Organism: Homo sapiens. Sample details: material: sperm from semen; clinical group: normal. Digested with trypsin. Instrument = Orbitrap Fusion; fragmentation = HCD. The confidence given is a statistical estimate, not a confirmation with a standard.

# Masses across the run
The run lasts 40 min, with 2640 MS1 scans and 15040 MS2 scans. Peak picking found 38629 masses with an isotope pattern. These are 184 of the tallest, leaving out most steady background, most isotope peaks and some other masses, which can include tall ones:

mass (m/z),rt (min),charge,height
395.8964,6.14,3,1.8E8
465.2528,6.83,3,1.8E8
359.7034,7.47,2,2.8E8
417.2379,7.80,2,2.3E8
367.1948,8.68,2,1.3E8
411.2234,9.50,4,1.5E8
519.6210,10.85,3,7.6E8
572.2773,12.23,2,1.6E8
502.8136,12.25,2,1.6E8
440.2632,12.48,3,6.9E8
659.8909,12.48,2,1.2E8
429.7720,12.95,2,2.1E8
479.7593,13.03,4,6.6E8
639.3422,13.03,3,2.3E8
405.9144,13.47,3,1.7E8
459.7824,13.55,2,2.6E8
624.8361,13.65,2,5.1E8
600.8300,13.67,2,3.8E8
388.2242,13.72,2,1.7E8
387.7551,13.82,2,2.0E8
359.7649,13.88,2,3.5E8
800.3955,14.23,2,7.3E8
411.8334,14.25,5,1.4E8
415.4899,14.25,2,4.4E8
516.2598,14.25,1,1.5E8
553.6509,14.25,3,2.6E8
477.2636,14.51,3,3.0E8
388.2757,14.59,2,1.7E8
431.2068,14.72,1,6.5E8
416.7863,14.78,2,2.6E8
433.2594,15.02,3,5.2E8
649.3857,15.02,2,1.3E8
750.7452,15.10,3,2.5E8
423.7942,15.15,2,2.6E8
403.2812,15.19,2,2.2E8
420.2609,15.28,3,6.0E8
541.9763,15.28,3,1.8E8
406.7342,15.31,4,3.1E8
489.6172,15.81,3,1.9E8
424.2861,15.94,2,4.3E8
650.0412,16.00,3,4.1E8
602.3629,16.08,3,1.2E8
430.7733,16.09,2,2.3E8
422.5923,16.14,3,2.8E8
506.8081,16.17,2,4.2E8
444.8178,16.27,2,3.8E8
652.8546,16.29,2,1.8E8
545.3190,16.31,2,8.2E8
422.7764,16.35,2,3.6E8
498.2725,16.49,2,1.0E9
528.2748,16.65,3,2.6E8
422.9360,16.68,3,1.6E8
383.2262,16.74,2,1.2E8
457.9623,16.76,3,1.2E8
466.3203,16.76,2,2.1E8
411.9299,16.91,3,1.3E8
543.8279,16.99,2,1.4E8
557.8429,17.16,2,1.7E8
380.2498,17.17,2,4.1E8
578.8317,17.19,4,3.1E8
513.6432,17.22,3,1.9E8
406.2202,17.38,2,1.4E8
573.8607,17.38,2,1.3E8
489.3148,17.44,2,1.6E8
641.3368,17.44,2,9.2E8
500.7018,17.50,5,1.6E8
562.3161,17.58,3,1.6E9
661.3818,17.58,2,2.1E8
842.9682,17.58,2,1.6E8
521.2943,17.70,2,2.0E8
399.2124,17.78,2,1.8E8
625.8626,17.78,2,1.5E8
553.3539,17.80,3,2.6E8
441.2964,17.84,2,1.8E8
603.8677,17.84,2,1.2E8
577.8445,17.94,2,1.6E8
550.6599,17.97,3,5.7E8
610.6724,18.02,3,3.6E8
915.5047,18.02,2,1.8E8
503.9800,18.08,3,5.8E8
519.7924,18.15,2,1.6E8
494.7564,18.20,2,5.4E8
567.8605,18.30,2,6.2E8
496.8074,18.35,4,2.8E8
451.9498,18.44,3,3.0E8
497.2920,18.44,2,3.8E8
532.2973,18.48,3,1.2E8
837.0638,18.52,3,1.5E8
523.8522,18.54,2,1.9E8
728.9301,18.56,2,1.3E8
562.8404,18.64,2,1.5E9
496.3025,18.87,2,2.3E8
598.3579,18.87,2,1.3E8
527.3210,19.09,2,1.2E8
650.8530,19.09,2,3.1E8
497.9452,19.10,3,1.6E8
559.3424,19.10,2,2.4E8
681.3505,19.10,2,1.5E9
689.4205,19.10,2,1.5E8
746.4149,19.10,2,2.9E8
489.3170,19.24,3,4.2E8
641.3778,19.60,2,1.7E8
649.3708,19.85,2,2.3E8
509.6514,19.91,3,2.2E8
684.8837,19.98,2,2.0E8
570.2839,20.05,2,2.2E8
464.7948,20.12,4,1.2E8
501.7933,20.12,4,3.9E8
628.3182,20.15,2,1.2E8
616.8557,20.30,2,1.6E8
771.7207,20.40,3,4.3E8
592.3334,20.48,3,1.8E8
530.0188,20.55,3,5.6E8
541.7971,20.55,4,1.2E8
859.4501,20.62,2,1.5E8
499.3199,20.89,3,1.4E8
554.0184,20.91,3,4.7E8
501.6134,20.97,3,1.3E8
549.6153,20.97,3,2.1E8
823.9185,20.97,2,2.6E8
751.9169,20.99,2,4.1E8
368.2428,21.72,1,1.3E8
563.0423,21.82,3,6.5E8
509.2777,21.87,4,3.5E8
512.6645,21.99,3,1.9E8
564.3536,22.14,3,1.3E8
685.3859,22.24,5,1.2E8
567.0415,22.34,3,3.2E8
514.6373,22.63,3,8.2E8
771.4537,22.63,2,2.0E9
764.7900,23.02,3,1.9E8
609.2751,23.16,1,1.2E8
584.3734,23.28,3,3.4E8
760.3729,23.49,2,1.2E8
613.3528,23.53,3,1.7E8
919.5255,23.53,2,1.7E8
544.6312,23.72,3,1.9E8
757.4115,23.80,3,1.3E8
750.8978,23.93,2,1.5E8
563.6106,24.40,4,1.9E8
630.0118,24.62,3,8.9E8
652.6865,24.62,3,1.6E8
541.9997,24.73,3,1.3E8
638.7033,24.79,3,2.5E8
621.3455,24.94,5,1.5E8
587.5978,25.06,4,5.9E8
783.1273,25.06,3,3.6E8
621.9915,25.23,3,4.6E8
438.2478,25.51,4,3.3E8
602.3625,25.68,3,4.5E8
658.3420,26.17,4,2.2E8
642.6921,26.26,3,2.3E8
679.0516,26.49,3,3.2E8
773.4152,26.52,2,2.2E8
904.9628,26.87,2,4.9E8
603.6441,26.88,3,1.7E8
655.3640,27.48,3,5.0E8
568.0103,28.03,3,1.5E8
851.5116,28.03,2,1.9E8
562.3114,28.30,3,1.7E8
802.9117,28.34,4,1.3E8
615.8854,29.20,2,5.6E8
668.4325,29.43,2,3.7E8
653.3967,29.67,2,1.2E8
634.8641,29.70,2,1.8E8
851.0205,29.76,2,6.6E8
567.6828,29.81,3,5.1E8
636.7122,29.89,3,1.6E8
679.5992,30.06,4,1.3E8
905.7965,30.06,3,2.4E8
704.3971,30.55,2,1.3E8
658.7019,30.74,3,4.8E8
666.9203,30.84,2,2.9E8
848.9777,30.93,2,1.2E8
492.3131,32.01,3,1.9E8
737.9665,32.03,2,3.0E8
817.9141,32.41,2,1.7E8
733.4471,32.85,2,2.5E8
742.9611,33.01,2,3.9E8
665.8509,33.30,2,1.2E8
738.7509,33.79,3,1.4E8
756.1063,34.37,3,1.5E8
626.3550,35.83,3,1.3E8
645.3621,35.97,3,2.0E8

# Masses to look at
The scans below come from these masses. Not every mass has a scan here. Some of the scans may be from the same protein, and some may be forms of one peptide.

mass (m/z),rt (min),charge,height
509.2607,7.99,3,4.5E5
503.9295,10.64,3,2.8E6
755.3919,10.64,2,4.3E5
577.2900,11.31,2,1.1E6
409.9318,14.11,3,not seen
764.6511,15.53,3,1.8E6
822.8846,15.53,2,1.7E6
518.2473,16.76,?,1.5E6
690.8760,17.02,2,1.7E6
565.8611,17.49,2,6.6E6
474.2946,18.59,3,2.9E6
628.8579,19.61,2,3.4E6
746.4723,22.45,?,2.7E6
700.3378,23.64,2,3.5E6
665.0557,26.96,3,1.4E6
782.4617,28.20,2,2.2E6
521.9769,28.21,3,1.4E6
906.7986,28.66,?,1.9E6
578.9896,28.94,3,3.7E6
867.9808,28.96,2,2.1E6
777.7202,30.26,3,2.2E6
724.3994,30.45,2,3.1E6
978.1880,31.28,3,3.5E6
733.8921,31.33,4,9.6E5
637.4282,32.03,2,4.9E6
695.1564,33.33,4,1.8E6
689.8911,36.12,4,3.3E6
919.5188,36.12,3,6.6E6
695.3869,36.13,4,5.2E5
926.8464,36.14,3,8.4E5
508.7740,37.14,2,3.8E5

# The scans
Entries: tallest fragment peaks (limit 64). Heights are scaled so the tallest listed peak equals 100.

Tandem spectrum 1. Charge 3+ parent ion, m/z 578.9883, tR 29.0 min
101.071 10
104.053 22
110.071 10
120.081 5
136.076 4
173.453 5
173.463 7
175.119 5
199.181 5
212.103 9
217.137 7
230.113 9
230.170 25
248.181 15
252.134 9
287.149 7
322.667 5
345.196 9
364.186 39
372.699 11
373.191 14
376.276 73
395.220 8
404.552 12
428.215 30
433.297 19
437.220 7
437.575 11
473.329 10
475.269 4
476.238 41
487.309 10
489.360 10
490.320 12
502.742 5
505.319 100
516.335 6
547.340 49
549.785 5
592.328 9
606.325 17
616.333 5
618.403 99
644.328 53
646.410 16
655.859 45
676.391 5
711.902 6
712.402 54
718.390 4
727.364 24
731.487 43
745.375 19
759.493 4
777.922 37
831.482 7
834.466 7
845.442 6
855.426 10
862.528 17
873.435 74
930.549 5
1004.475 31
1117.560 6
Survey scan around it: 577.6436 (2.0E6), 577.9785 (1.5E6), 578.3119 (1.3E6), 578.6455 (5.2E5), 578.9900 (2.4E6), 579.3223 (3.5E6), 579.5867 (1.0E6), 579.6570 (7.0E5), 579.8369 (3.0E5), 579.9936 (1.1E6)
Likeliest peptide: [TMT6plex]-DMPATQMLLEK[TMT6plex], probability 99%
Protein: STE20-related kinase adapter protein alpha (STRADA, Q7RTN6)
Ion assignments:
m/z 101.071: Q immonium
m/z 104.053: M immonium
m/z 212.103: internal TQ-H2O
m/z 230.113: internal TQ
m/z 230.170: tag ion
m/z 345.196: b1
m/z 373.191: internal QML
m/z 376.276: y1
m/z 476.238: b2
m/z 487.309: y2-H2O
m/z 505.319: y2
m/z 616.333: a4
m/z 618.403: y3
m/z 644.328: b4
m/z 727.364: b5-H2O
m/z 731.487: y4
m/z 745.375: b5
m/z 845.442: a6
m/z 855.426: b6-H2O
m/z 862.528: y5
m/z 873.435: b6
m/z 1004.475: b7
m/z 1117.560: b8

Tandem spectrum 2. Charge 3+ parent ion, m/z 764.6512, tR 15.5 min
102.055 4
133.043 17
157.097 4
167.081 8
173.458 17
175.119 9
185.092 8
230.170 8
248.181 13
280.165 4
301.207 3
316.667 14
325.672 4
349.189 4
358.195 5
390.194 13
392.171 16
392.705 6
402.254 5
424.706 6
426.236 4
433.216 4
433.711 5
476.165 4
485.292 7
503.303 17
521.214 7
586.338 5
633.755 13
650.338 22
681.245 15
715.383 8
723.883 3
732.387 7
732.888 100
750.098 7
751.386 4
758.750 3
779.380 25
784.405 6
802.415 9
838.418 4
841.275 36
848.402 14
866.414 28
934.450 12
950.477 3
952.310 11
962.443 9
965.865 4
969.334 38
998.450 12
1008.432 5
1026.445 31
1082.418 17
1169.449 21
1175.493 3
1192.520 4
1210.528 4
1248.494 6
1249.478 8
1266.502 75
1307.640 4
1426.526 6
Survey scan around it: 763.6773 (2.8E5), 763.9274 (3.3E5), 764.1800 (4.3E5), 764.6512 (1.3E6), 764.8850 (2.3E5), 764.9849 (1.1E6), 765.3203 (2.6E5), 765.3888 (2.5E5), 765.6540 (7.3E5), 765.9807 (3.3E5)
Likeliest peptide: [TMT6plex]-ATTM[Oxidation]ESC[Carbamidomethyl]PSLQC[Carbamidomethyl]C[Carbamidomethyl]EGC[Carbamidomethyl]R, probability 99%
Protein: Protein FAM24A (FAM24A, A6NFZ4)
Ion assignments:
m/z 102.055: E immonium
m/z 133.043: C(cam) immonium
m/z 157.097: internal PS-CO
m/z 167.081: internal PS-H2O
m/z 175.119: y1
m/z 185.092: internal PS
m/z 230.170: tag ion
m/z 301.207: b1
m/z 392.171: y3
m/z 402.254: b2
m/z 426.236: internal PSLQ
m/z 476.165: y7-H2O++
m/z 485.292: b3-H2O
m/z 503.303: b3
m/z 521.214: y4
m/z 586.338: b4-CH4SO
m/z 633.755: y10++
m/z 650.338: b4
m/z 681.245: y5
m/z 715.383: b5-CH4SO
m/z 751.386: a5
m/z 779.380: b5
m/z 802.415: b6-CH4SO
m/z 838.418: a6
m/z 841.275: y6
m/z 848.402: b6-H2O
m/z 866.414: b6
m/z 952.310: y7-NH3
m/z 962.443: b7-CH4SO
m/z 969.334: y7
m/z 998.450: a7
m/z 1008.432: b7-H2O
m/z 1026.445: b7
m/z 1082.418: y8
m/z 1169.449: y9
m/z 1192.520: b9-H2O
m/z 1210.528: b9
m/z 1248.494: y10-H2O
m/z 1249.478: y10-NH3
m/z 1266.502: y10
m/z 1426.526: y11

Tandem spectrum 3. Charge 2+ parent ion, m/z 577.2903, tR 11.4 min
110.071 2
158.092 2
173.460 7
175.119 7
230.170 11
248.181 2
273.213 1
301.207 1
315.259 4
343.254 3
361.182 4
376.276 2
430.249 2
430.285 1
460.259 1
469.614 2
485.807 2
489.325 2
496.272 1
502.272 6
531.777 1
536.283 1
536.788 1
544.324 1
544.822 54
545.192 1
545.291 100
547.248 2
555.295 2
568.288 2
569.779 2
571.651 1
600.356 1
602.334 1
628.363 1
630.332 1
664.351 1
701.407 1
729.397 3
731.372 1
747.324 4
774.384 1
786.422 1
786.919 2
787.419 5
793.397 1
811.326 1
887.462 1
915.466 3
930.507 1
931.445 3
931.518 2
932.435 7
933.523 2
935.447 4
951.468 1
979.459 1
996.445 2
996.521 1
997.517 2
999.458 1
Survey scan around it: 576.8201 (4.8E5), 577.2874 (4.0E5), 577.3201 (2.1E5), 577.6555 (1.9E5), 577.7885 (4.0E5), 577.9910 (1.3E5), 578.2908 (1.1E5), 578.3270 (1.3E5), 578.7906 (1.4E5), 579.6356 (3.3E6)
Likeliest peptide: [TMT6plex]-ISSM[Oxidation]EGER, probability 90%
Protein: Serine/threonine-protein kinase mTOR (MTOR, P42345)
Ion assignments:
m/z 158.092: y1-NH3
m/z 175.119: y1
m/z 230.170: tag ion
m/z 315.259: a1
m/z 343.254: b1
m/z 361.182: y3
m/z 430.285: b2
m/z 489.325: a3
m/z 545.291: precursor-CH4SO++
m/z 568.288: precursor-H2O++
m/z 600.356: b4-CH4SO
m/z 664.351: b4
m/z 729.397: b5-CH4SO
m/z 747.324: y7-CH4SO
m/z 786.422: b6-CH4SO
m/z 793.397: b5
m/z 811.326: y7
m/z 915.466: b7-CH4SO
m/z 951.468: a7
m/z 979.459: b7

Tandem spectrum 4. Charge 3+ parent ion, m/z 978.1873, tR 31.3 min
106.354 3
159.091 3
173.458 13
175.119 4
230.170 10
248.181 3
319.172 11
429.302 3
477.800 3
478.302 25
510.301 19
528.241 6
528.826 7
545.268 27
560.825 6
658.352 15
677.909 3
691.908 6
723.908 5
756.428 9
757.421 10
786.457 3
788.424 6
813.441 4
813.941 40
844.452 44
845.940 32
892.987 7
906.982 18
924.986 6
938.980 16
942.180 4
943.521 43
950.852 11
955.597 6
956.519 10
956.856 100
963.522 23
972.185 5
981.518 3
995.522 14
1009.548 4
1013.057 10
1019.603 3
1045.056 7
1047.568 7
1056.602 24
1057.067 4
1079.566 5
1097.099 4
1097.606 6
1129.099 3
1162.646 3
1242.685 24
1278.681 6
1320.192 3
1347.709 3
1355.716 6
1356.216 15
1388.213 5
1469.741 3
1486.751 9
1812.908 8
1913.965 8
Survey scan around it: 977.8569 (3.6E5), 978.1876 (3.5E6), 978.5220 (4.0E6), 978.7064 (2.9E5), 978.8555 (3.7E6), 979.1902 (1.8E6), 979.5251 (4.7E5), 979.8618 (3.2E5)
Likeliest peptide: [TMT6plex]-M[Oxidation]GLK[TMT6plex]DTPTQEDWLVSVLPEGSR, probability 99%
Protein: Xaa-Pro aminopeptidase 1 (XPNPEP1, Q9NQW7)
Ion assignments:
m/z 159.091: W immonium
m/z 175.119: y1
m/z 230.170: tag ion
m/z 319.172: y3
m/z 510.301: b5++
m/z 528.241: y5-NH3
m/z 545.268: y5
m/z 560.825: b6++
m/z 658.352: y6
m/z 723.908: b9++
m/z 757.421: y7
m/z 788.424: b10++
m/z 844.452: y8
m/z 845.940: b11++
m/z 938.980: b12++
m/z 943.521: y9
m/z 955.597: b5-CH4SO
m/z 956.856: precursor-CH4SO+++
m/z 972.185: precursor-H2O+++
m/z 995.522: b13++
m/z 1019.603: b5
m/z 1045.056: b14++
m/z 1056.602: y10
m/z 1079.566: b15-H2O++
m/z 1129.099: b16-H2O++
m/z 1242.685: y11
m/z 1278.681: y21++
m/z 1486.751: y13
m/z 1812.908: y16
m/z 1913.965: y17

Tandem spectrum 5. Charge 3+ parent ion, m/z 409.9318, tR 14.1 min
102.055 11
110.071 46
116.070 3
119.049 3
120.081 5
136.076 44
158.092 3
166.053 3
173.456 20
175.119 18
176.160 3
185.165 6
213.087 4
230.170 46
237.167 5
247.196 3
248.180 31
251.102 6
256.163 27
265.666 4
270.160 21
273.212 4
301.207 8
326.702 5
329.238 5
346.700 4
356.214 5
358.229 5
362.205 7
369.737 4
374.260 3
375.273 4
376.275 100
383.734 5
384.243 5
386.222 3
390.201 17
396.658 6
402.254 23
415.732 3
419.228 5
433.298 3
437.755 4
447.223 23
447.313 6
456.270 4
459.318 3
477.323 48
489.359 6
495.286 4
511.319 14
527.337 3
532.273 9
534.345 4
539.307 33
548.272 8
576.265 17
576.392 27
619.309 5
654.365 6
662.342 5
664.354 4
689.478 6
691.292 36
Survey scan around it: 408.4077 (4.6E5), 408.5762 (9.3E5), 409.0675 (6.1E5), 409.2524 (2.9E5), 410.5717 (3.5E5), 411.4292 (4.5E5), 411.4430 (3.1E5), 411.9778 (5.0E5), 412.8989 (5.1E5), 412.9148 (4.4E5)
Likeliest peptide: [TMT6plex]-ATHLVTK[TMT6plex], probability 99%
Protein: Serine/threonine-protein kinase SIK3 (SIK3, Q9Y2K2)
Ion assignments:
m/z 110.071: H immonium
m/z 230.170: tag ion
m/z 270.160: b3++
m/z 273.212: a1
m/z 301.207: b1
m/z 326.702: b4++
m/z 374.260: a2
m/z 376.275: y1
m/z 384.243: b2-H2O
m/z 402.254: b2
m/z 477.323: y2
m/z 511.319: a3
m/z 576.392: y3
m/z 689.478: y4

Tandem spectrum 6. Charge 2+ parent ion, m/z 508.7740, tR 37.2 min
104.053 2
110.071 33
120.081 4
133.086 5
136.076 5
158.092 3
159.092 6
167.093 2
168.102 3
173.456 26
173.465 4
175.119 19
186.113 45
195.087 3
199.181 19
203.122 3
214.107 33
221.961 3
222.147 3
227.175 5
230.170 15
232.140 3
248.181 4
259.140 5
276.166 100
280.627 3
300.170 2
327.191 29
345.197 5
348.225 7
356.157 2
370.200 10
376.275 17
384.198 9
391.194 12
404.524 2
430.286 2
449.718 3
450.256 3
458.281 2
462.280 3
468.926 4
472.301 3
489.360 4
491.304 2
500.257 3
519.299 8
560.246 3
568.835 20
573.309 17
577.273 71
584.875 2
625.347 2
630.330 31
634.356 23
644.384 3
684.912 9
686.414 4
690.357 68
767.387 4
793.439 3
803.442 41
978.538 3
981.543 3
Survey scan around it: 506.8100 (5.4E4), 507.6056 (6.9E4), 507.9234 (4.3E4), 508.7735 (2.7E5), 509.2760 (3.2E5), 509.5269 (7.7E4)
Likeliest peptide: no peptide assigned

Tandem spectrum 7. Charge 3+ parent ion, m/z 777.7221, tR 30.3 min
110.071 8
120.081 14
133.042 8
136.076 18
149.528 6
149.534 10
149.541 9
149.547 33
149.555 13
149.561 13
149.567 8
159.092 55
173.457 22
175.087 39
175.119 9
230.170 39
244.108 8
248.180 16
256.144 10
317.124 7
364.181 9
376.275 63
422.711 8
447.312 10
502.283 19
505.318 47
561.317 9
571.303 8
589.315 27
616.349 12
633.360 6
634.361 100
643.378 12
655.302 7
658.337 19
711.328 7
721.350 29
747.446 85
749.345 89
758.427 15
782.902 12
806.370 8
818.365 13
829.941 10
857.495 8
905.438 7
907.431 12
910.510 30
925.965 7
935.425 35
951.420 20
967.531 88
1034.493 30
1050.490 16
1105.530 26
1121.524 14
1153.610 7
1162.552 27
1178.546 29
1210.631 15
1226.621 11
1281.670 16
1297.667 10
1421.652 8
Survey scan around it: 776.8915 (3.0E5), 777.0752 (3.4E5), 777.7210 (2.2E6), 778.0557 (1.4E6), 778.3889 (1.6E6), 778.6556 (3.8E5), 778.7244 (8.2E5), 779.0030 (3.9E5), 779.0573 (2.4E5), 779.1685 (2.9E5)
Likeliest peptide: unidentified

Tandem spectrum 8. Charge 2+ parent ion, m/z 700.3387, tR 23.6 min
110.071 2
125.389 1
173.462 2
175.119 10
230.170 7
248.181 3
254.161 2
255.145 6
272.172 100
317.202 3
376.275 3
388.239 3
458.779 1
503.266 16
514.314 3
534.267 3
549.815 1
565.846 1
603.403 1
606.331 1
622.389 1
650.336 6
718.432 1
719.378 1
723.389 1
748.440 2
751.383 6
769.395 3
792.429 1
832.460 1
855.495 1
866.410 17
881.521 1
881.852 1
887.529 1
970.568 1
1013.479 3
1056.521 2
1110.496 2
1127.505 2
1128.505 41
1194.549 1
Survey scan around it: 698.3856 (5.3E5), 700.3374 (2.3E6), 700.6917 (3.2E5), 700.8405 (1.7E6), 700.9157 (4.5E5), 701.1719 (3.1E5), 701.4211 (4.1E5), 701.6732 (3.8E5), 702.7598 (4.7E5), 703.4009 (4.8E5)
Likeliest peptide: [TMT6plex]-SADFTN[Deamidated]FDPR, probability 99%
Protein: Carbonic anhydrase 2 (CA2, P00918)
Ion assignments:
m/z 175.119: y1
m/z 230.170: tag ion
m/z 254.161: y2-H2O
m/z 255.145: y2-NH3
m/z 272.172: y2
m/z 317.202: b1
m/z 388.239: b2
m/z 503.266: b3
m/z 534.267: y4
m/z 650.336: b4
m/z 723.389: a5
m/z 751.383: b5
m/z 866.410: b6
m/z 1013.479: b7
m/z 1110.496: b8-H2O
m/z 1128.505: b8

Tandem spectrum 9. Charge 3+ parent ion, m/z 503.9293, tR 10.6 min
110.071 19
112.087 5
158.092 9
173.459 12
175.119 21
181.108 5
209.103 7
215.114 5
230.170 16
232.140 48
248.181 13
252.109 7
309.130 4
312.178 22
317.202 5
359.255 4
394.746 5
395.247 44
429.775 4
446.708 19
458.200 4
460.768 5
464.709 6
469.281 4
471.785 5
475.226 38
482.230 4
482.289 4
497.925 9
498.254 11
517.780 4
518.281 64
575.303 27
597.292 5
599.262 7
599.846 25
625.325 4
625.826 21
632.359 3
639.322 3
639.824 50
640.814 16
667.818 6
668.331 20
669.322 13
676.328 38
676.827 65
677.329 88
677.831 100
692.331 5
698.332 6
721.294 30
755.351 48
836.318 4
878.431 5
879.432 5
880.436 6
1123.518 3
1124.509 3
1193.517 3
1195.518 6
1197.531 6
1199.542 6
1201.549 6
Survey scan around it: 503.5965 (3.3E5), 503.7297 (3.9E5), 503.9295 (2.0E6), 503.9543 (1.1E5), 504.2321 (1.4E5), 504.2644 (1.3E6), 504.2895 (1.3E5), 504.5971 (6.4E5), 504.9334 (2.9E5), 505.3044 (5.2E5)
Likeliest peptide: [TMT6plex]-SK[TMT6plex]DMDNEGR, probability 99%
Protein: Coiled-coil domain-containing protein 116 (CCDC116, Q8IYX3)
Ion assignments:
m/z 112.087: R-NH3 immonium
m/z 158.092: y1-NH3
m/z 175.119: y1
m/z 215.114: y2-NH3
m/z 230.170: tag ion
m/z 232.140: y2
m/z 317.202: b1
m/z 395.247: b3++
m/z 458.200: y4-NH3
m/z 460.768: b4++
m/z 475.226: y4
m/z 497.925: precursor-H2O+++
m/z 498.254: precursor-NH3+++
m/z 518.281: b5++
m/z 575.303: b6++
m/z 597.292: y8++
m/z 639.824: b7++
m/z 668.331: b8++
m/z 721.294: y6
m/z 836.318: y7

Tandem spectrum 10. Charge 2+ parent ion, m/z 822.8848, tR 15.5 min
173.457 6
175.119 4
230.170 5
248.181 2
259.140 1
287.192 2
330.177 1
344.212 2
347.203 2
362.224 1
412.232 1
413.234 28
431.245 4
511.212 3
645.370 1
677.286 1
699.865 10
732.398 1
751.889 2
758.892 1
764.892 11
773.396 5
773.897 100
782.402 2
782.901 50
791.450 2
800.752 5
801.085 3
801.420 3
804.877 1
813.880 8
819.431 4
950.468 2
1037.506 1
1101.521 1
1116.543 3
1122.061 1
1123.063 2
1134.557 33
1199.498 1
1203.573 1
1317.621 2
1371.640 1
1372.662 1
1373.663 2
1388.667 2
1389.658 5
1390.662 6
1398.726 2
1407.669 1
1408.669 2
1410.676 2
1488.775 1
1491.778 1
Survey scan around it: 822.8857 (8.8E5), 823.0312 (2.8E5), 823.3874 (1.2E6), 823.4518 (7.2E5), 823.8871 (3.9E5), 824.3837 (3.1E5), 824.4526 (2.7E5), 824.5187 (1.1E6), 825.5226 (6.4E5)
Likeliest peptide: [TMT6plex]-GGS[Phospho]PSMSSAQVATR, probability 99%
Protein: Coiled-coil domain-containing protein 116 (CCDC116, Q8IYX3)
Ion assignments:
m/z 175.119: y1
m/z 230.170: tag ion
m/z 259.140: y2-NH3
m/z 287.192: b1
m/z 330.177: y3-NH3
m/z 344.212: b2
m/z 347.203: y3
m/z 413.234: b3-H3PO4
m/z 511.212: b3
m/z 645.370: y6
m/z 677.286: b5-H2O
m/z 732.398: y7
m/z 773.897: precursor-H3PO4++
m/z 801.420: y8-H2O
m/z 813.880: precursor-H2O++
m/z 819.431: y8
m/z 950.468: y9
m/z 1037.506: y10
m/z 1101.521: b10-H3PO4
m/z 1116.543: y11-H2O
m/z 1134.557: y11
m/z 1199.498: b10
m/z 1203.573: y12-H3PO4
m/z 1372.662: b13-H3PO4
m/z 1373.663: b13-H3PO4 iso1

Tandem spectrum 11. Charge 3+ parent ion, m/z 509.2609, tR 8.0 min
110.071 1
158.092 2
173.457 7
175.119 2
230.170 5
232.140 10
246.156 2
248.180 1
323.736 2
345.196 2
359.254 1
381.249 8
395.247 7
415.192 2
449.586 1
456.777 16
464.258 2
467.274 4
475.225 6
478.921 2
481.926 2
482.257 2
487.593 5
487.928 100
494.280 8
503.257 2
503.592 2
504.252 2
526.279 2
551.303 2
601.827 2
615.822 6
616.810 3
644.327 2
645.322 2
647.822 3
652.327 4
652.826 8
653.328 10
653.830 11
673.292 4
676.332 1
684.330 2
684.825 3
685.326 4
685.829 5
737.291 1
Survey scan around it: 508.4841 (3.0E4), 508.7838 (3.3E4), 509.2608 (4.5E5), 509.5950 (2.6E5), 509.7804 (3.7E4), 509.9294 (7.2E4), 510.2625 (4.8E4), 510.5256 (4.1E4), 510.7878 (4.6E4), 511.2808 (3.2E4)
Relative to scan 9, this peptide measures about 15.99 Da heavier. The peaks in common include that scan's b3++, y1, y2 and y4. Moved by the same mass, divided by the ion's charge: scan 9's b5++ to 526.279, b7++ to 647.822, b8++ to 676.332, y6 to 737.291.
Likeliest peptide: [TMT6plex]-SK[TMT6plex]DM[Oxidation]DNEGR, probability 90%
Protein: Coiled-coil domain-containing protein 116 (CCDC116, Q8IYX3)
Ion assignments:
m/z 158.092: y1-NH3
m/z 175.119: y1
m/z 230.170: tag ion
m/z 232.140: y2
m/z 395.247: b3++
m/z 475.225: y4
m/z 487.928: precursor-CH4SO+++
m/z 503.257: precursor-H2O+++
m/z 503.592: precursor-H2O+++ iso1
m/z 526.279: b5++
m/z 647.822: b7++
m/z 673.292: y6-CH4SO
m/z 676.332: b8++
m/z 737.291: y6

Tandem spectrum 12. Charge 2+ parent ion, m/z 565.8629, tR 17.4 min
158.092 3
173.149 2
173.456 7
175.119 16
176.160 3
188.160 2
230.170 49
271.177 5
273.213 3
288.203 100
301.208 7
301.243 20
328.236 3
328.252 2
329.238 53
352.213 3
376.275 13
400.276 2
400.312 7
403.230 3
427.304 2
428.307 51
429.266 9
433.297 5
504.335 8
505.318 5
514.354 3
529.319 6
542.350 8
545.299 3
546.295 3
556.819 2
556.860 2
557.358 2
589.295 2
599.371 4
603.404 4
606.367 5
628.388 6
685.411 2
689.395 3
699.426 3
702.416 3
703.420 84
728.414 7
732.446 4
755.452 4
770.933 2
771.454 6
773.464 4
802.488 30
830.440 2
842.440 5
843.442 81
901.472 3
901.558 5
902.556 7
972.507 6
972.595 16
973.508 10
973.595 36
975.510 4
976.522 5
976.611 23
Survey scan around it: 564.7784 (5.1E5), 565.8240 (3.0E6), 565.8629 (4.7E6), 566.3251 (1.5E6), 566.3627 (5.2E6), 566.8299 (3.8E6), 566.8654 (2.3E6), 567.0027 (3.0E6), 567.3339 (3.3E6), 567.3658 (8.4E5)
Likeliest peptide: no confident match
Seems to contain ions of: [TMT6plex]-AQLGEDIR [z=2] - y1 175.119, y2 288.203, y3 403.230, b2 429.266, b3 542.350, y5 589.295, b4 599.371, b5 728.414, y7 830.440, b6 843.442

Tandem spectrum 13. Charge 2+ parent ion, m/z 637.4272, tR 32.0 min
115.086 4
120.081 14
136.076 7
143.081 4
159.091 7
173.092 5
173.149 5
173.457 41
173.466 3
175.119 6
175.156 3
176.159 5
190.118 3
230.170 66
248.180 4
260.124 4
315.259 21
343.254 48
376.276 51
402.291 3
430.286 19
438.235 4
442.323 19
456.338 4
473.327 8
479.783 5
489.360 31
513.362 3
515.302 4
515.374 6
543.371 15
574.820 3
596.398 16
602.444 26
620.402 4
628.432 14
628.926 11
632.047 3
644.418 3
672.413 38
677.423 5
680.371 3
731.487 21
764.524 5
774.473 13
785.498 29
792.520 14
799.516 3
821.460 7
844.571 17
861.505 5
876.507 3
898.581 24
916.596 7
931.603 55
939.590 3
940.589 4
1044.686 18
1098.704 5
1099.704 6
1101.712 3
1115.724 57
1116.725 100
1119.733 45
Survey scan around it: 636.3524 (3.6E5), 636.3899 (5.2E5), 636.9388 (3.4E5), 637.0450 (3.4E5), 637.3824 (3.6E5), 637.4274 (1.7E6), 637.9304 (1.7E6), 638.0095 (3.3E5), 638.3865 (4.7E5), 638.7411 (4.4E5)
Likeliest peptide: [TMT6plex]-LSLELLK[TMT6plex], probability 95%
Protein: Serine/threonine-protein kinase mTOR (MTOR, P42345) (or a close relative)
Ion assignments:
m/z 230.170: tag ion
m/z 315.259: a1
m/z 343.254: b1
m/z 376.276: y1
m/z 402.291: a2
m/z 430.286: b2
m/z 489.360: y2
m/z 515.374: a3
m/z 543.371: b3
m/z 602.444: y3
m/z 644.418: a4
m/z 672.413: b4
m/z 731.487: y4
m/z 785.498: b5
m/z 844.571: y5
m/z 898.581: b6
m/z 931.603: y6

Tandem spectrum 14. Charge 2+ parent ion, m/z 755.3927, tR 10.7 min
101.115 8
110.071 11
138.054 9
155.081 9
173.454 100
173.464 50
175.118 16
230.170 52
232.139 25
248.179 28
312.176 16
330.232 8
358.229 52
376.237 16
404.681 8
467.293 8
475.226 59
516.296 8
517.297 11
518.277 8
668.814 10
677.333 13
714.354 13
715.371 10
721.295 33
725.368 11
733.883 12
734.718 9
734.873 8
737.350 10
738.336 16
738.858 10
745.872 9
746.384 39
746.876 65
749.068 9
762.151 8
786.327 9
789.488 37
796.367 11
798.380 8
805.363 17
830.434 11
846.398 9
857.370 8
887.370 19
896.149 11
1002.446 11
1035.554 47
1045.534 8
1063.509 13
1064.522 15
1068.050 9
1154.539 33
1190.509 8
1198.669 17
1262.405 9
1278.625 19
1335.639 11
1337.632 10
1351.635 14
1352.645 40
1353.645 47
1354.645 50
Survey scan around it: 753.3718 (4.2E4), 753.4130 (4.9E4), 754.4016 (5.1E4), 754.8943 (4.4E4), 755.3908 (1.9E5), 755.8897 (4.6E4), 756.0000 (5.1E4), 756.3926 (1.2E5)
Same neutral mass as scan 9, in a different charge state and at about the same time. Recurring here: that scan's b5++, y1, y2, y4 and y6.
Likeliest peptide: [TMT6plex]-SK[TMT6plex]DMDNEGR, probability 85%
Protein: Coiled-coil domain-containing protein 116 (CCDC116, Q8IYX3)
Ion assignments:
m/z 175.118: y1
m/z 230.170: tag ion
m/z 232.139: y2
m/z 475.226: y4
m/z 518.277: b5++
m/z 721.295: y6
m/z 746.384: precursor-H2O++
m/z 746.876: precursor-NH3++
m/z 789.488: b3
m/z 1035.554: b5
m/z 1278.625: b7
m/z 1335.639: b8

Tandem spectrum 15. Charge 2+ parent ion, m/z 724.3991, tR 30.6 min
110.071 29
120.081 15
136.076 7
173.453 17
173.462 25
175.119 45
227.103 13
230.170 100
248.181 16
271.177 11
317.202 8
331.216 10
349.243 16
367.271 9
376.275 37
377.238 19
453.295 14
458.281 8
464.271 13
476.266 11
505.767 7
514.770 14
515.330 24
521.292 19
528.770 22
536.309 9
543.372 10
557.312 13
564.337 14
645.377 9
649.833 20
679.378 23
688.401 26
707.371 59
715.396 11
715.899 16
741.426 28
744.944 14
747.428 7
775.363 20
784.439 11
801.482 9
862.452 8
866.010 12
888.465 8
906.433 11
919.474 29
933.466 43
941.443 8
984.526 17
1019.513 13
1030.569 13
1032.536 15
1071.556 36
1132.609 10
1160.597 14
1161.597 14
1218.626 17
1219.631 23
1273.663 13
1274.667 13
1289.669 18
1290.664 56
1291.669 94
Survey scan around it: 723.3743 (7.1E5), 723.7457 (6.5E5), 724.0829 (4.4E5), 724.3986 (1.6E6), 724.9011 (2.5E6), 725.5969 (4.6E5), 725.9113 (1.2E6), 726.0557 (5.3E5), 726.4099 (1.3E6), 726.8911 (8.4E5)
Likeliest peptide: [TMT6plex]-FSGWPEVQLR, probability 99%
Protein: Serine/threonine kinase-like domain-containing protein STKLD1 (STKLD1, Q8NE28)
Ion assignments:
m/z 120.081: F immonium
m/z 175.119: y1
m/z 230.170: tag ion
m/z 271.177: y2-NH3
m/z 349.243: a1
m/z 377.238: b1
m/z 464.271: b2
m/z 515.330: y4
m/z 521.292: b3
m/z 679.378: a4
m/z 707.371: b4
m/z 715.396: precursor-H2O++
m/z 715.899: precursor-H2O++ iso1
m/z 741.426: y6
m/z 933.466: b6
m/z 984.526: y8
m/z 1032.536: b7
m/z 1071.556: y9
m/z 1160.597: b8
m/z 1161.597: b8 iso1

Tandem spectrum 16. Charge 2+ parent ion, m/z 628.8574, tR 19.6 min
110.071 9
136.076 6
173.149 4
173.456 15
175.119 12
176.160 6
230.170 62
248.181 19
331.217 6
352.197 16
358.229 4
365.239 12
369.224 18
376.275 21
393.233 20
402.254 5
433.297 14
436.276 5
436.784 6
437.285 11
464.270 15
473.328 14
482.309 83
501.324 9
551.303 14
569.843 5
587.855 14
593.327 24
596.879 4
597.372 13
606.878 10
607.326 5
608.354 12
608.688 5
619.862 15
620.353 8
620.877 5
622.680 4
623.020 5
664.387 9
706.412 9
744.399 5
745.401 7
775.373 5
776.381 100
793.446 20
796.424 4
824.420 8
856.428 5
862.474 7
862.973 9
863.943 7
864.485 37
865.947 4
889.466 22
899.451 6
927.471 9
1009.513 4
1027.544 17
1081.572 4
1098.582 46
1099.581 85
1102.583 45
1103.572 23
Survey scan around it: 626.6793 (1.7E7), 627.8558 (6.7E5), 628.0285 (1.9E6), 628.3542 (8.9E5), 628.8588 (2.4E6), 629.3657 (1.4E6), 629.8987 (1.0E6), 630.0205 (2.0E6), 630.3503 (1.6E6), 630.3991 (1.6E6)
Likeliest peptide: [TMT6plex]-YASLC[Carbamidomethyl]GK[TMT6plex], probability 99%
Protein: Serine/threonine-protein kinase mTOR (MTOR, P42345)
Ion assignments:
m/z 136.076: Y immonium
m/z 230.170: tag ion
m/z 365.239: a1
m/z 376.275: y1
m/z 393.233: b1
m/z 433.297: y2
m/z 436.276: a2
m/z 464.270: b2
m/z 551.303: b3
m/z 593.327: y3
m/z 664.387: b4
m/z 706.412: y4
m/z 793.446: y5
m/z 796.424: a5
m/z 824.420: b5
m/z 864.485: y6
Probably mixed in: [TMT6plex]-TAVC[Carbamidomethyl]DIPPR [z=2] - y1 175.119, y3 369.224, b2 402.254, y4 482.309, b3 501.324, b5 776.381, b6 889.466, y8 927.471

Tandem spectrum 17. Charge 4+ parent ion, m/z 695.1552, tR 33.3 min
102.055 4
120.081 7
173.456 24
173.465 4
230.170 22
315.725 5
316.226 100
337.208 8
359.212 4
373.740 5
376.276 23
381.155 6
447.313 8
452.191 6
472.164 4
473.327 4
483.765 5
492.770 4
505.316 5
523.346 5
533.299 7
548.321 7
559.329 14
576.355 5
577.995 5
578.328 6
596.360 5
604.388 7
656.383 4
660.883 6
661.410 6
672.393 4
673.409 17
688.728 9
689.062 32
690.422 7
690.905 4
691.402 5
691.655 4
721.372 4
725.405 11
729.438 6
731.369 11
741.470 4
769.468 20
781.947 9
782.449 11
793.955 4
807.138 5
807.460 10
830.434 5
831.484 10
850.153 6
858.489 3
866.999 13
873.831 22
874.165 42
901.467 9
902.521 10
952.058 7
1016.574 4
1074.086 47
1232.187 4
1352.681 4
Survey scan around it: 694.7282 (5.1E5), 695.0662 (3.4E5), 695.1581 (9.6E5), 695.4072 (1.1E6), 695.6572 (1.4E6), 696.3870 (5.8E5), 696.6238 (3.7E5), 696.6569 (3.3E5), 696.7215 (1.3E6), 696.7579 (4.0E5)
Likeliest peptide: [TMT6plex]-ESQFLK[TMT6plex]EELVAAVEDVRK[TMT6plex], probability 99%
Protein: Catenin alpha-1 (CTNNA1, P35221)
Ion assignments:
m/z 102.055: E immonium
m/z 120.081: F immonium
m/z 230.170: tag ion
m/z 316.226: y3++
m/z 359.212: b1
m/z 373.740: y4++
m/z 376.276: y1
m/z 596.360: b6++
m/z 660.883: b7++
m/z 690.905: precursor-NH3++++
m/z 721.372: b4
m/z 725.405: b8++
m/z 729.438: y11++
m/z 781.947: b9++
m/z 782.449: b9++ iso1
m/z 793.955: y12++
m/z 807.138: y17+++
m/z 831.484: b10++
m/z 858.489: y5-NH3
m/z 866.999: b11++
m/z 902.521: b12++
m/z 952.058: b13++
m/z 1016.574: b14++
m/z 1074.086: b15++

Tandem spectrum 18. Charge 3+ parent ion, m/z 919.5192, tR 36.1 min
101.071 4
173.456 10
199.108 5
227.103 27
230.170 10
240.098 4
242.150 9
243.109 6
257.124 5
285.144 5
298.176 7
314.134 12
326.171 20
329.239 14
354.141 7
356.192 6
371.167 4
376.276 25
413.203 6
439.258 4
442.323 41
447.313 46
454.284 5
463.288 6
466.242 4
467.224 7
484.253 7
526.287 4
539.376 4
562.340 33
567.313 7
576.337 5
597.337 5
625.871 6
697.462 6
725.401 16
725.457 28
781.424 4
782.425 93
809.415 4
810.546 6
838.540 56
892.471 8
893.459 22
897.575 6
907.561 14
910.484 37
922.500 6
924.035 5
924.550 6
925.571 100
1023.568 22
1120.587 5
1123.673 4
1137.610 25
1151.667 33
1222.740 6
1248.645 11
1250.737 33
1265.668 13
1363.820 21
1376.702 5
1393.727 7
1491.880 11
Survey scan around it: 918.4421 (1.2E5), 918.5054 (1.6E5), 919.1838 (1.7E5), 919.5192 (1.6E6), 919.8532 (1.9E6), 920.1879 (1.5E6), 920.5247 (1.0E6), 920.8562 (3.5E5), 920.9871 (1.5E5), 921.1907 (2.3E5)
Likeliest peptide: [TMT6plex]-VLPWLSPEVLQQNLQGYDAK[TMT6plex], probability 99%
Protein: STE20-related kinase adapter protein alpha (STRADA, Q7RTN6)
Ion assignments:
m/z 101.071: Q immonium
m/z 199.108: internal PE-CO
m/z 227.103: internal PE
m/z 230.170: tag ion
m/z 242.150: internal LQ
m/z 243.109: internal QN
m/z 257.124: internal QQ
m/z 298.176: internal LSP
m/z 314.134: internal SPE
m/z 326.171: internal PEV
m/z 329.239: b1
m/z 356.192: internal QNL
m/z 371.167: internal QQN
m/z 376.276: y1
m/z 413.203: internal SPEV
m/z 439.258: internal PEVL
m/z 442.323: b2
m/z 447.313: y2
m/z 484.253: internal PWLS
m/z 539.376: b3
m/z 562.340: y3
m/z 567.313: internal PEVLQ
m/z 697.462: a4
m/z 725.401: y4
m/z 725.457: b4
m/z 782.425: y5
m/z 810.546: a5
m/z 838.540: b5
m/z 892.471: y6-H2O
m/z 893.459: y6-NH3
m/z 897.575: a6
m/z 907.561: b6-H2O
m/z 910.484: y6
m/z 925.571: b6
m/z 1023.568: y7
m/z 1120.587: y8-NH3
m/z 1123.673: a8
m/z 1137.610: y8
m/z 1151.667: b8
m/z 1222.740: a9
m/z 1248.645: y9-NH3
m/z 1250.737: b9
m/z 1265.668: y9
m/z 1363.820: b10
m/z 1376.702: y10-NH3
m/z 1393.727: y10
m/z 1491.880: b11

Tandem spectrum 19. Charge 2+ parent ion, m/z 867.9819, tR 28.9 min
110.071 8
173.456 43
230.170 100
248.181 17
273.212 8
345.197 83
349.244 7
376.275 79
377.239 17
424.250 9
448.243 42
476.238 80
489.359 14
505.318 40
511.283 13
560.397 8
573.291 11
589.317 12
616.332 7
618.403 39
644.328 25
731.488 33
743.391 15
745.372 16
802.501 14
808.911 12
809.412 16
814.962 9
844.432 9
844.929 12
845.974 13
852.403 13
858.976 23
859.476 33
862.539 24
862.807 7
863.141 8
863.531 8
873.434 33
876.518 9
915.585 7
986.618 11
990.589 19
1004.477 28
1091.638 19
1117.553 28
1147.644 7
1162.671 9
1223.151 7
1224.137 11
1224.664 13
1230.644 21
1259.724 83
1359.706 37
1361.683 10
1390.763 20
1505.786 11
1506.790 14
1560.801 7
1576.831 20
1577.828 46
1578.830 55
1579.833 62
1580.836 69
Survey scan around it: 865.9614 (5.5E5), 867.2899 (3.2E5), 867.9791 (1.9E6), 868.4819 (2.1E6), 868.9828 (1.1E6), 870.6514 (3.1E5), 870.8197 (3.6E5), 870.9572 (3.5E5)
Same neutral mass as scan 1, at another charge and at about the same time. The peaks in common include scan 1's b5, b6, b7, b8, y1, y2, y3 and y4.
Likeliest peptide: [TMT6plex]-DMPATQMLLEK[TMT6plex], probability 99%
Protein: STE20-related kinase adapter protein alpha (STRADA, Q7RTN6)
Ion assignments:
m/z 230.170: tag ion
m/z 345.197: b1
m/z 376.275: y1
m/z 448.243: a2
m/z 476.238: b2
m/z 505.318: y2
m/z 573.291: b3
m/z 616.332: a4
m/z 618.403: y3
m/z 644.328: b4
m/z 731.488: y4
m/z 745.372: b5
m/z 858.976: precursor-H2O++
m/z 859.476: precursor-NH3++
m/z 873.434: b6
m/z 990.589: y6
m/z 1004.477: b7
m/z 1091.638: y7
m/z 1117.553: b8
m/z 1162.671: y8
m/z 1230.644: b9
m/z 1259.724: y9
m/z 1390.763: y10

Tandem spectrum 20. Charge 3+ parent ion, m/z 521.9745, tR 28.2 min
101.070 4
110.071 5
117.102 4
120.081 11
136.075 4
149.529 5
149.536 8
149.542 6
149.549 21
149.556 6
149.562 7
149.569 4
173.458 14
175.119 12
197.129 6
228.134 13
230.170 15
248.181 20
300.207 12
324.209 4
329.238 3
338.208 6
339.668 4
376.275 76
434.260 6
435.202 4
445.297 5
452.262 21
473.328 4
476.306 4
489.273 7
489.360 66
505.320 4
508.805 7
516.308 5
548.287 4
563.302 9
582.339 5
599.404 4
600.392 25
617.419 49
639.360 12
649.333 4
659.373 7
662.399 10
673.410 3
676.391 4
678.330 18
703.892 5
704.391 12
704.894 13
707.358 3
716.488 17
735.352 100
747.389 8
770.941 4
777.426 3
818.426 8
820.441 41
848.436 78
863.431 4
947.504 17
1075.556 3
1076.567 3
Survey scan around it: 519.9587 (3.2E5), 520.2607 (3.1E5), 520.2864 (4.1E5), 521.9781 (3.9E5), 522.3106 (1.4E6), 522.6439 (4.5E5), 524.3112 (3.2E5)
Likeliest peptide: [TMT6plex]-GFEDGIVQLK[TMT6plex], probability 99%
Protein: NFU1 iron-sulfur cluster scaffold homolog, mitochondrial (NFU1, Q9UMS0)
Ion assignments:
m/z 101.070: Q immonium
m/z 120.081: F immonium
m/z 228.134: internal VQ
m/z 230.170: tag ion
m/z 376.275: y1
m/z 434.260: b2
m/z 489.360: y2
m/z 563.302: b3
m/z 599.404: y3-H2O
m/z 600.392: y3-NH3
m/z 617.419: y3
m/z 678.330: b4
m/z 707.358: a5
m/z 716.488: y4
m/z 735.352: b5
m/z 820.441: a6
m/z 848.436: b6
m/z 947.504: b7
m/z 1075.556: b8
m/z 1076.567: b8 iso1

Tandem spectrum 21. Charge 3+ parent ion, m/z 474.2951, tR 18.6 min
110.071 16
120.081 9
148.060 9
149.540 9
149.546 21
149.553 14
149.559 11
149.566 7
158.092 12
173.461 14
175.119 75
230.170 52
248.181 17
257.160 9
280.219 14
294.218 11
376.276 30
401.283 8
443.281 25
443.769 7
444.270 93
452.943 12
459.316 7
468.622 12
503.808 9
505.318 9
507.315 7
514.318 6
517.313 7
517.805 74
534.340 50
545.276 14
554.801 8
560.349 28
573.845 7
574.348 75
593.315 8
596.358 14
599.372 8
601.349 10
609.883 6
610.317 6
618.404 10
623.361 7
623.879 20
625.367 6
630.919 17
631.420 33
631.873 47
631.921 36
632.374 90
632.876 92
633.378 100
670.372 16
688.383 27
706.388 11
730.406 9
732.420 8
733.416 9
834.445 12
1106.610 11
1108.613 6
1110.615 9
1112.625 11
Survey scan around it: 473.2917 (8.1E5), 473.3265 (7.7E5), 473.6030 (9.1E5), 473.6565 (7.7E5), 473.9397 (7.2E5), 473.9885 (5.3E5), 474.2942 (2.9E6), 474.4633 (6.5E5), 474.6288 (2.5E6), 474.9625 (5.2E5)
Likeliest peptide: [TMT6plex]-K[TMT6plex]QGDFLVR, probability 99%
Protein: Tyrosine-protein kinase Fer (FER, P16591)
Ion assignments:
m/z 120.081: F immonium
m/z 158.092: y1-NH3
m/z 175.119: y1
m/z 230.170: tag ion
m/z 257.160: y2-NH3
m/z 294.218: b1++
m/z 444.270: b4++
m/z 468.622: precursor-NH3+++
m/z 517.313: y4-NH3
m/z 517.805: b5++
m/z 534.340: y4
m/z 574.348: b6++
m/z 623.879: b7++
m/z 688.383: y6-H2O
m/z 706.388: y6
m/z 834.445: y7

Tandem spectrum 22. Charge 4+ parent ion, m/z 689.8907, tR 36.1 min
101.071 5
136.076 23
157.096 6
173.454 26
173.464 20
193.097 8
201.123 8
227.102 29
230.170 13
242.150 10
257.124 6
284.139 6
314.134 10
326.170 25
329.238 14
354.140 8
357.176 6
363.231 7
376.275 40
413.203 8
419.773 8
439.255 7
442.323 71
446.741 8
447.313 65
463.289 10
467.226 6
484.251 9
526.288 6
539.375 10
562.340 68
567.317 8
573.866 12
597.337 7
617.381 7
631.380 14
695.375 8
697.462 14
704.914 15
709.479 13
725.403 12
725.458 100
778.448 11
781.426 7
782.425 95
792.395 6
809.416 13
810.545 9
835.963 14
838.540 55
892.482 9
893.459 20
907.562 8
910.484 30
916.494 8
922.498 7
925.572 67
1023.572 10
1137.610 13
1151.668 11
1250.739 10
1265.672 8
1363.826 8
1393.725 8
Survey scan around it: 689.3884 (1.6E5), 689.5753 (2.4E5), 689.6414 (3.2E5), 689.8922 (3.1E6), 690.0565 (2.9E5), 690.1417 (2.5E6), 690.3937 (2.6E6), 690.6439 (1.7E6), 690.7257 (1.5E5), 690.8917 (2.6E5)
Same neutral mass as scan 18, in a different charge state and at about the same time. The peaks in common include scan 18's y3, y4, y5, y6, y7, y8, y9 and y10.
Likeliest peptide: [TMT6plex]-VLPWLSPEVLQQNLQGYDAK[TMT6plex], probability 99%
Protein: STE20-related kinase adapter protein alpha (STRADA, Q7RTN6)
Ion assignments:
m/z 101.071: Q immonium
m/z 136.076: Y immonium
m/z 201.123: internal LS
m/z 227.102: internal PE
m/z 230.170: tag ion
m/z 242.150: internal LQ
m/z 257.124: internal QQ
m/z 284.139: internal PW
m/z 314.134: internal SPE
m/z 326.170: internal PEV
m/z 329.238: b1
m/z 376.275: y1
m/z 413.203: internal SPEV
m/z 439.255: internal PEVL
m/z 442.323: b2
m/z 446.741: y6-H2O++
m/z 447.313: y2
m/z 484.251: internal LQQN
m/z 539.375: b3
m/z 562.340: y3
m/z 567.317: internal PEVLQ
m/z 695.375: internal PEVLQQ
m/z 697.462: a4
m/z 725.403: y4
m/z 725.458: b4
m/z 782.425: y5
m/z 810.545: a5
m/z 838.540: b5
m/z 893.459: y6-NH3
m/z 907.562: b6-H2O
m/z 910.484: y6
m/z 916.494: y14++
m/z 925.572: b6
m/z 1023.572: y7
m/z 1137.610: y8
m/z 1151.668: b8
m/z 1250.739: b9
m/z 1265.672: y9
m/z 1363.826: b10
m/z 1393.725: y10

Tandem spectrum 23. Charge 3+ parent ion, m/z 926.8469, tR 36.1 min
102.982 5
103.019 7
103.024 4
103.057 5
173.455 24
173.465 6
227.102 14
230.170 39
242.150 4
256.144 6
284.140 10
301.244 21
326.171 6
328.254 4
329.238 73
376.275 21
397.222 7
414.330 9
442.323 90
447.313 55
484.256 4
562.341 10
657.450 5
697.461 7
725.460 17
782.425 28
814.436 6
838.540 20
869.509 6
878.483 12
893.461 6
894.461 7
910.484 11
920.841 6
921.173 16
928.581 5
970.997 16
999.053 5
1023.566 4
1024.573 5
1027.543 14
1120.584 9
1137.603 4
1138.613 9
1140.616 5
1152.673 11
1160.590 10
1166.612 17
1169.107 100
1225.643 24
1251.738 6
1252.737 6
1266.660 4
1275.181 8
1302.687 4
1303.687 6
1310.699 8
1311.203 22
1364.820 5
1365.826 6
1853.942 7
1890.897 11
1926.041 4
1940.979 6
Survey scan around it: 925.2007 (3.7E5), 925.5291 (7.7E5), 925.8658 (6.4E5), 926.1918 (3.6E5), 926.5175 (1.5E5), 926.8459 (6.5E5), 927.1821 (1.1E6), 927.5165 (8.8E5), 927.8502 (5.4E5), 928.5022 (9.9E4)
Against scan 18, this peptide measures about 21.98 Da heavier. Recurring here: that scan's b5, y1, y2, y3, y5, y6, y7 and y8.
Likeliest peptide: [TMT6plex]-VLPWLSPEVLQQNLQGYDAK[TMT6plex] + a sodium ion in place of a proton (+21.982 Da) (site open), probability 90%
Protein: STE20-related kinase adapter protein alpha (STRADA, Q7RTN6)
Ion assignments:
m/z 230.170: tag ion
m/z 242.150: internal LQ
m/z 256.144: internal PW-CO
m/z 284.140: internal PW
m/z 301.244: a1
m/z 329.238: b1
m/z 376.275: y1
m/z 397.222: internal LPW
m/z 414.330: a2
m/z 442.323: b2
m/z 447.313: y2
m/z 484.256: internal PWLS
m/z 562.341: y3
m/z 697.461: a4
m/z 725.460: b4
m/z 782.425: y5
m/z 838.540: b5
m/z 893.461: y6-NH3
m/z 894.461: y6-NH3 iso1
m/z 910.484: y6
m/z 920.841: precursor-H2O+++
m/z 921.173: precursor-NH3+++
m/z 970.997: y15++
m/z 1023.566: y7
m/z 1024.573: y7 iso1
m/z 1027.543: y16++
m/z 1120.584: y17++
m/z 1137.603: y8
m/z 1160.590: y18-NH3++
m/z 1169.107: y18++
m/z 1225.643: y19++
m/z 1853.942: y14
m/z 1940.979: y15

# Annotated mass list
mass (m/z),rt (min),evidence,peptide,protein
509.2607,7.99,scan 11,[TMT6plex]-SK[TMT6plex]DM[Oxidation]DNEGR,CCDC116
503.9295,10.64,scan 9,[TMT6plex]-SK[TMT6plex]DMDNEGR,CCDC116
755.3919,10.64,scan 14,[TMT6plex]-SK[TMT6plex]DMDNEGR,CCDC116
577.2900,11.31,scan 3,[TMT6plex]-ISSM[Oxidation]EGER,MTOR
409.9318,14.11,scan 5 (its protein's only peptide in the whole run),[TMT6plex]-ATHLVTK[TMT6plex],SIK3 (rests on one peptide)
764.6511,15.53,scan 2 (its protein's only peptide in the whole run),[TMT6plex]-ATTM[Oxidation]ESC[Carbamidomethyl]PSLQC[Carbamidomethyl]C[Carbamidomethyl]EGC[Carbamidomethyl]R,FAM24A (rests on one peptide)
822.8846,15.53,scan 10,[TMT6plex]-GGS[Phospho]PSMSSAQVATR,CCDC116
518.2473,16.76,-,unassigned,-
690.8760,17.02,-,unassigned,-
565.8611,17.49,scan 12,unassigned,-
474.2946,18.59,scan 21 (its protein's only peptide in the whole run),[TMT6plex]-K[TMT6plex]QGDFLVR,FER (rests on one peptide)
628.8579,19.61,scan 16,[TMT6plex]-YASLC[Carbamidomethyl]GK[TMT6plex],MTOR
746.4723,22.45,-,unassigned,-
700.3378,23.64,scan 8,[TMT6plex]-SADFTN[Deamidated]FDPR,CA2
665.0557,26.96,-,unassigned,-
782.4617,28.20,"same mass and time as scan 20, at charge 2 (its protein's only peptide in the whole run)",[TMT6plex]-GFEDGIVQLK[TMT6plex],NFU1 (rests on one peptide)
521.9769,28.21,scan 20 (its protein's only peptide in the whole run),[TMT6plex]-GFEDGIVQLK[TMT6plex],NFU1 (rests on one peptide)
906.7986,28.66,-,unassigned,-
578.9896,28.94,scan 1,[TMT6plex]-DMPATQMLLEK[TMT6plex],STRADA
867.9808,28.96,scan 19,[TMT6plex]-DMPATQMLLEK[TMT6plex],STRADA
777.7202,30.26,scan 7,unassigned,-
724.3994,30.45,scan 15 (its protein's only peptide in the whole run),[TMT6plex]-FSGWPEVQLR,STKLD1 (rests on one peptide)
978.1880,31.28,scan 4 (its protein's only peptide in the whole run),[TMT6plex]-M[Oxidation]GLK[TMT6plex]DTPTQEDWLVSVLPEGSR,XPNPEP1 (rests on one peptide)
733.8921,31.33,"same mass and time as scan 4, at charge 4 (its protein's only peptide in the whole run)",[TMT6plex]-M[Oxidation]GLK[TMT6plex]DTPTQEDWLVSVLPEGSR,XPNPEP1 (rests on one peptide)
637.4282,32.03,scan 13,[TMT6plex]-LSLELLK[TMT6plex],MTOR (or a close relative)
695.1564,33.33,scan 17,[TMT6plex]-ESQFLK[TMT6plex]EELVAAVEDVRK[TMT6plex],CTNNA1
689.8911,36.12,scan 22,[TMT6plex]-VLPWLSPEVLQQNLQGYDAK[TMT6plex],STRADA
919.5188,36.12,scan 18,[TMT6plex]-VLPWLSPEVLQQNLQGYDAK[TMT6plex],STRADA
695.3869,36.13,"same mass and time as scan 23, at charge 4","[TMT6plex]-VLPWLSPEVLQQNLQGYDAK[TMT6plex], carrying a sodium ion in place of a proton (+21.982 Da) at an undetermined site",STRADA
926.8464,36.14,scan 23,[TMT6plex]-VLPWLSPEVLQQNLQGYDAK[TMT6plex] with a sodium ion in place of a proton (+21.982 Da); the site is not settled,STRADA
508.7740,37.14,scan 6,unassigned,-

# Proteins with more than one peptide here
- Scans 1, 18, 19, 22 and 23: 2 peptides of STE20-related kinase adapter protein alpha (STRADA, Q7RTN6). These scans cover residues 240-259 and 281-291 of its 431 residues.
- Scans 3, 13 and 16: 3 peptides of Serine/threonine-protein kinase mTOR (MTOR, P42345). These scans cover residues 274-281, 1287-1293 and 1656-1662 of its 2549 residues. 1 of the peptides could also come from a close relative.
- Scans 9, 10, 11 and 14: 2 peptides of Coiled-coil domain-containing protein 116 (CCDC116, Q8IYX3). These scans cover residues 384-397 and 578-586 of its 613 residues.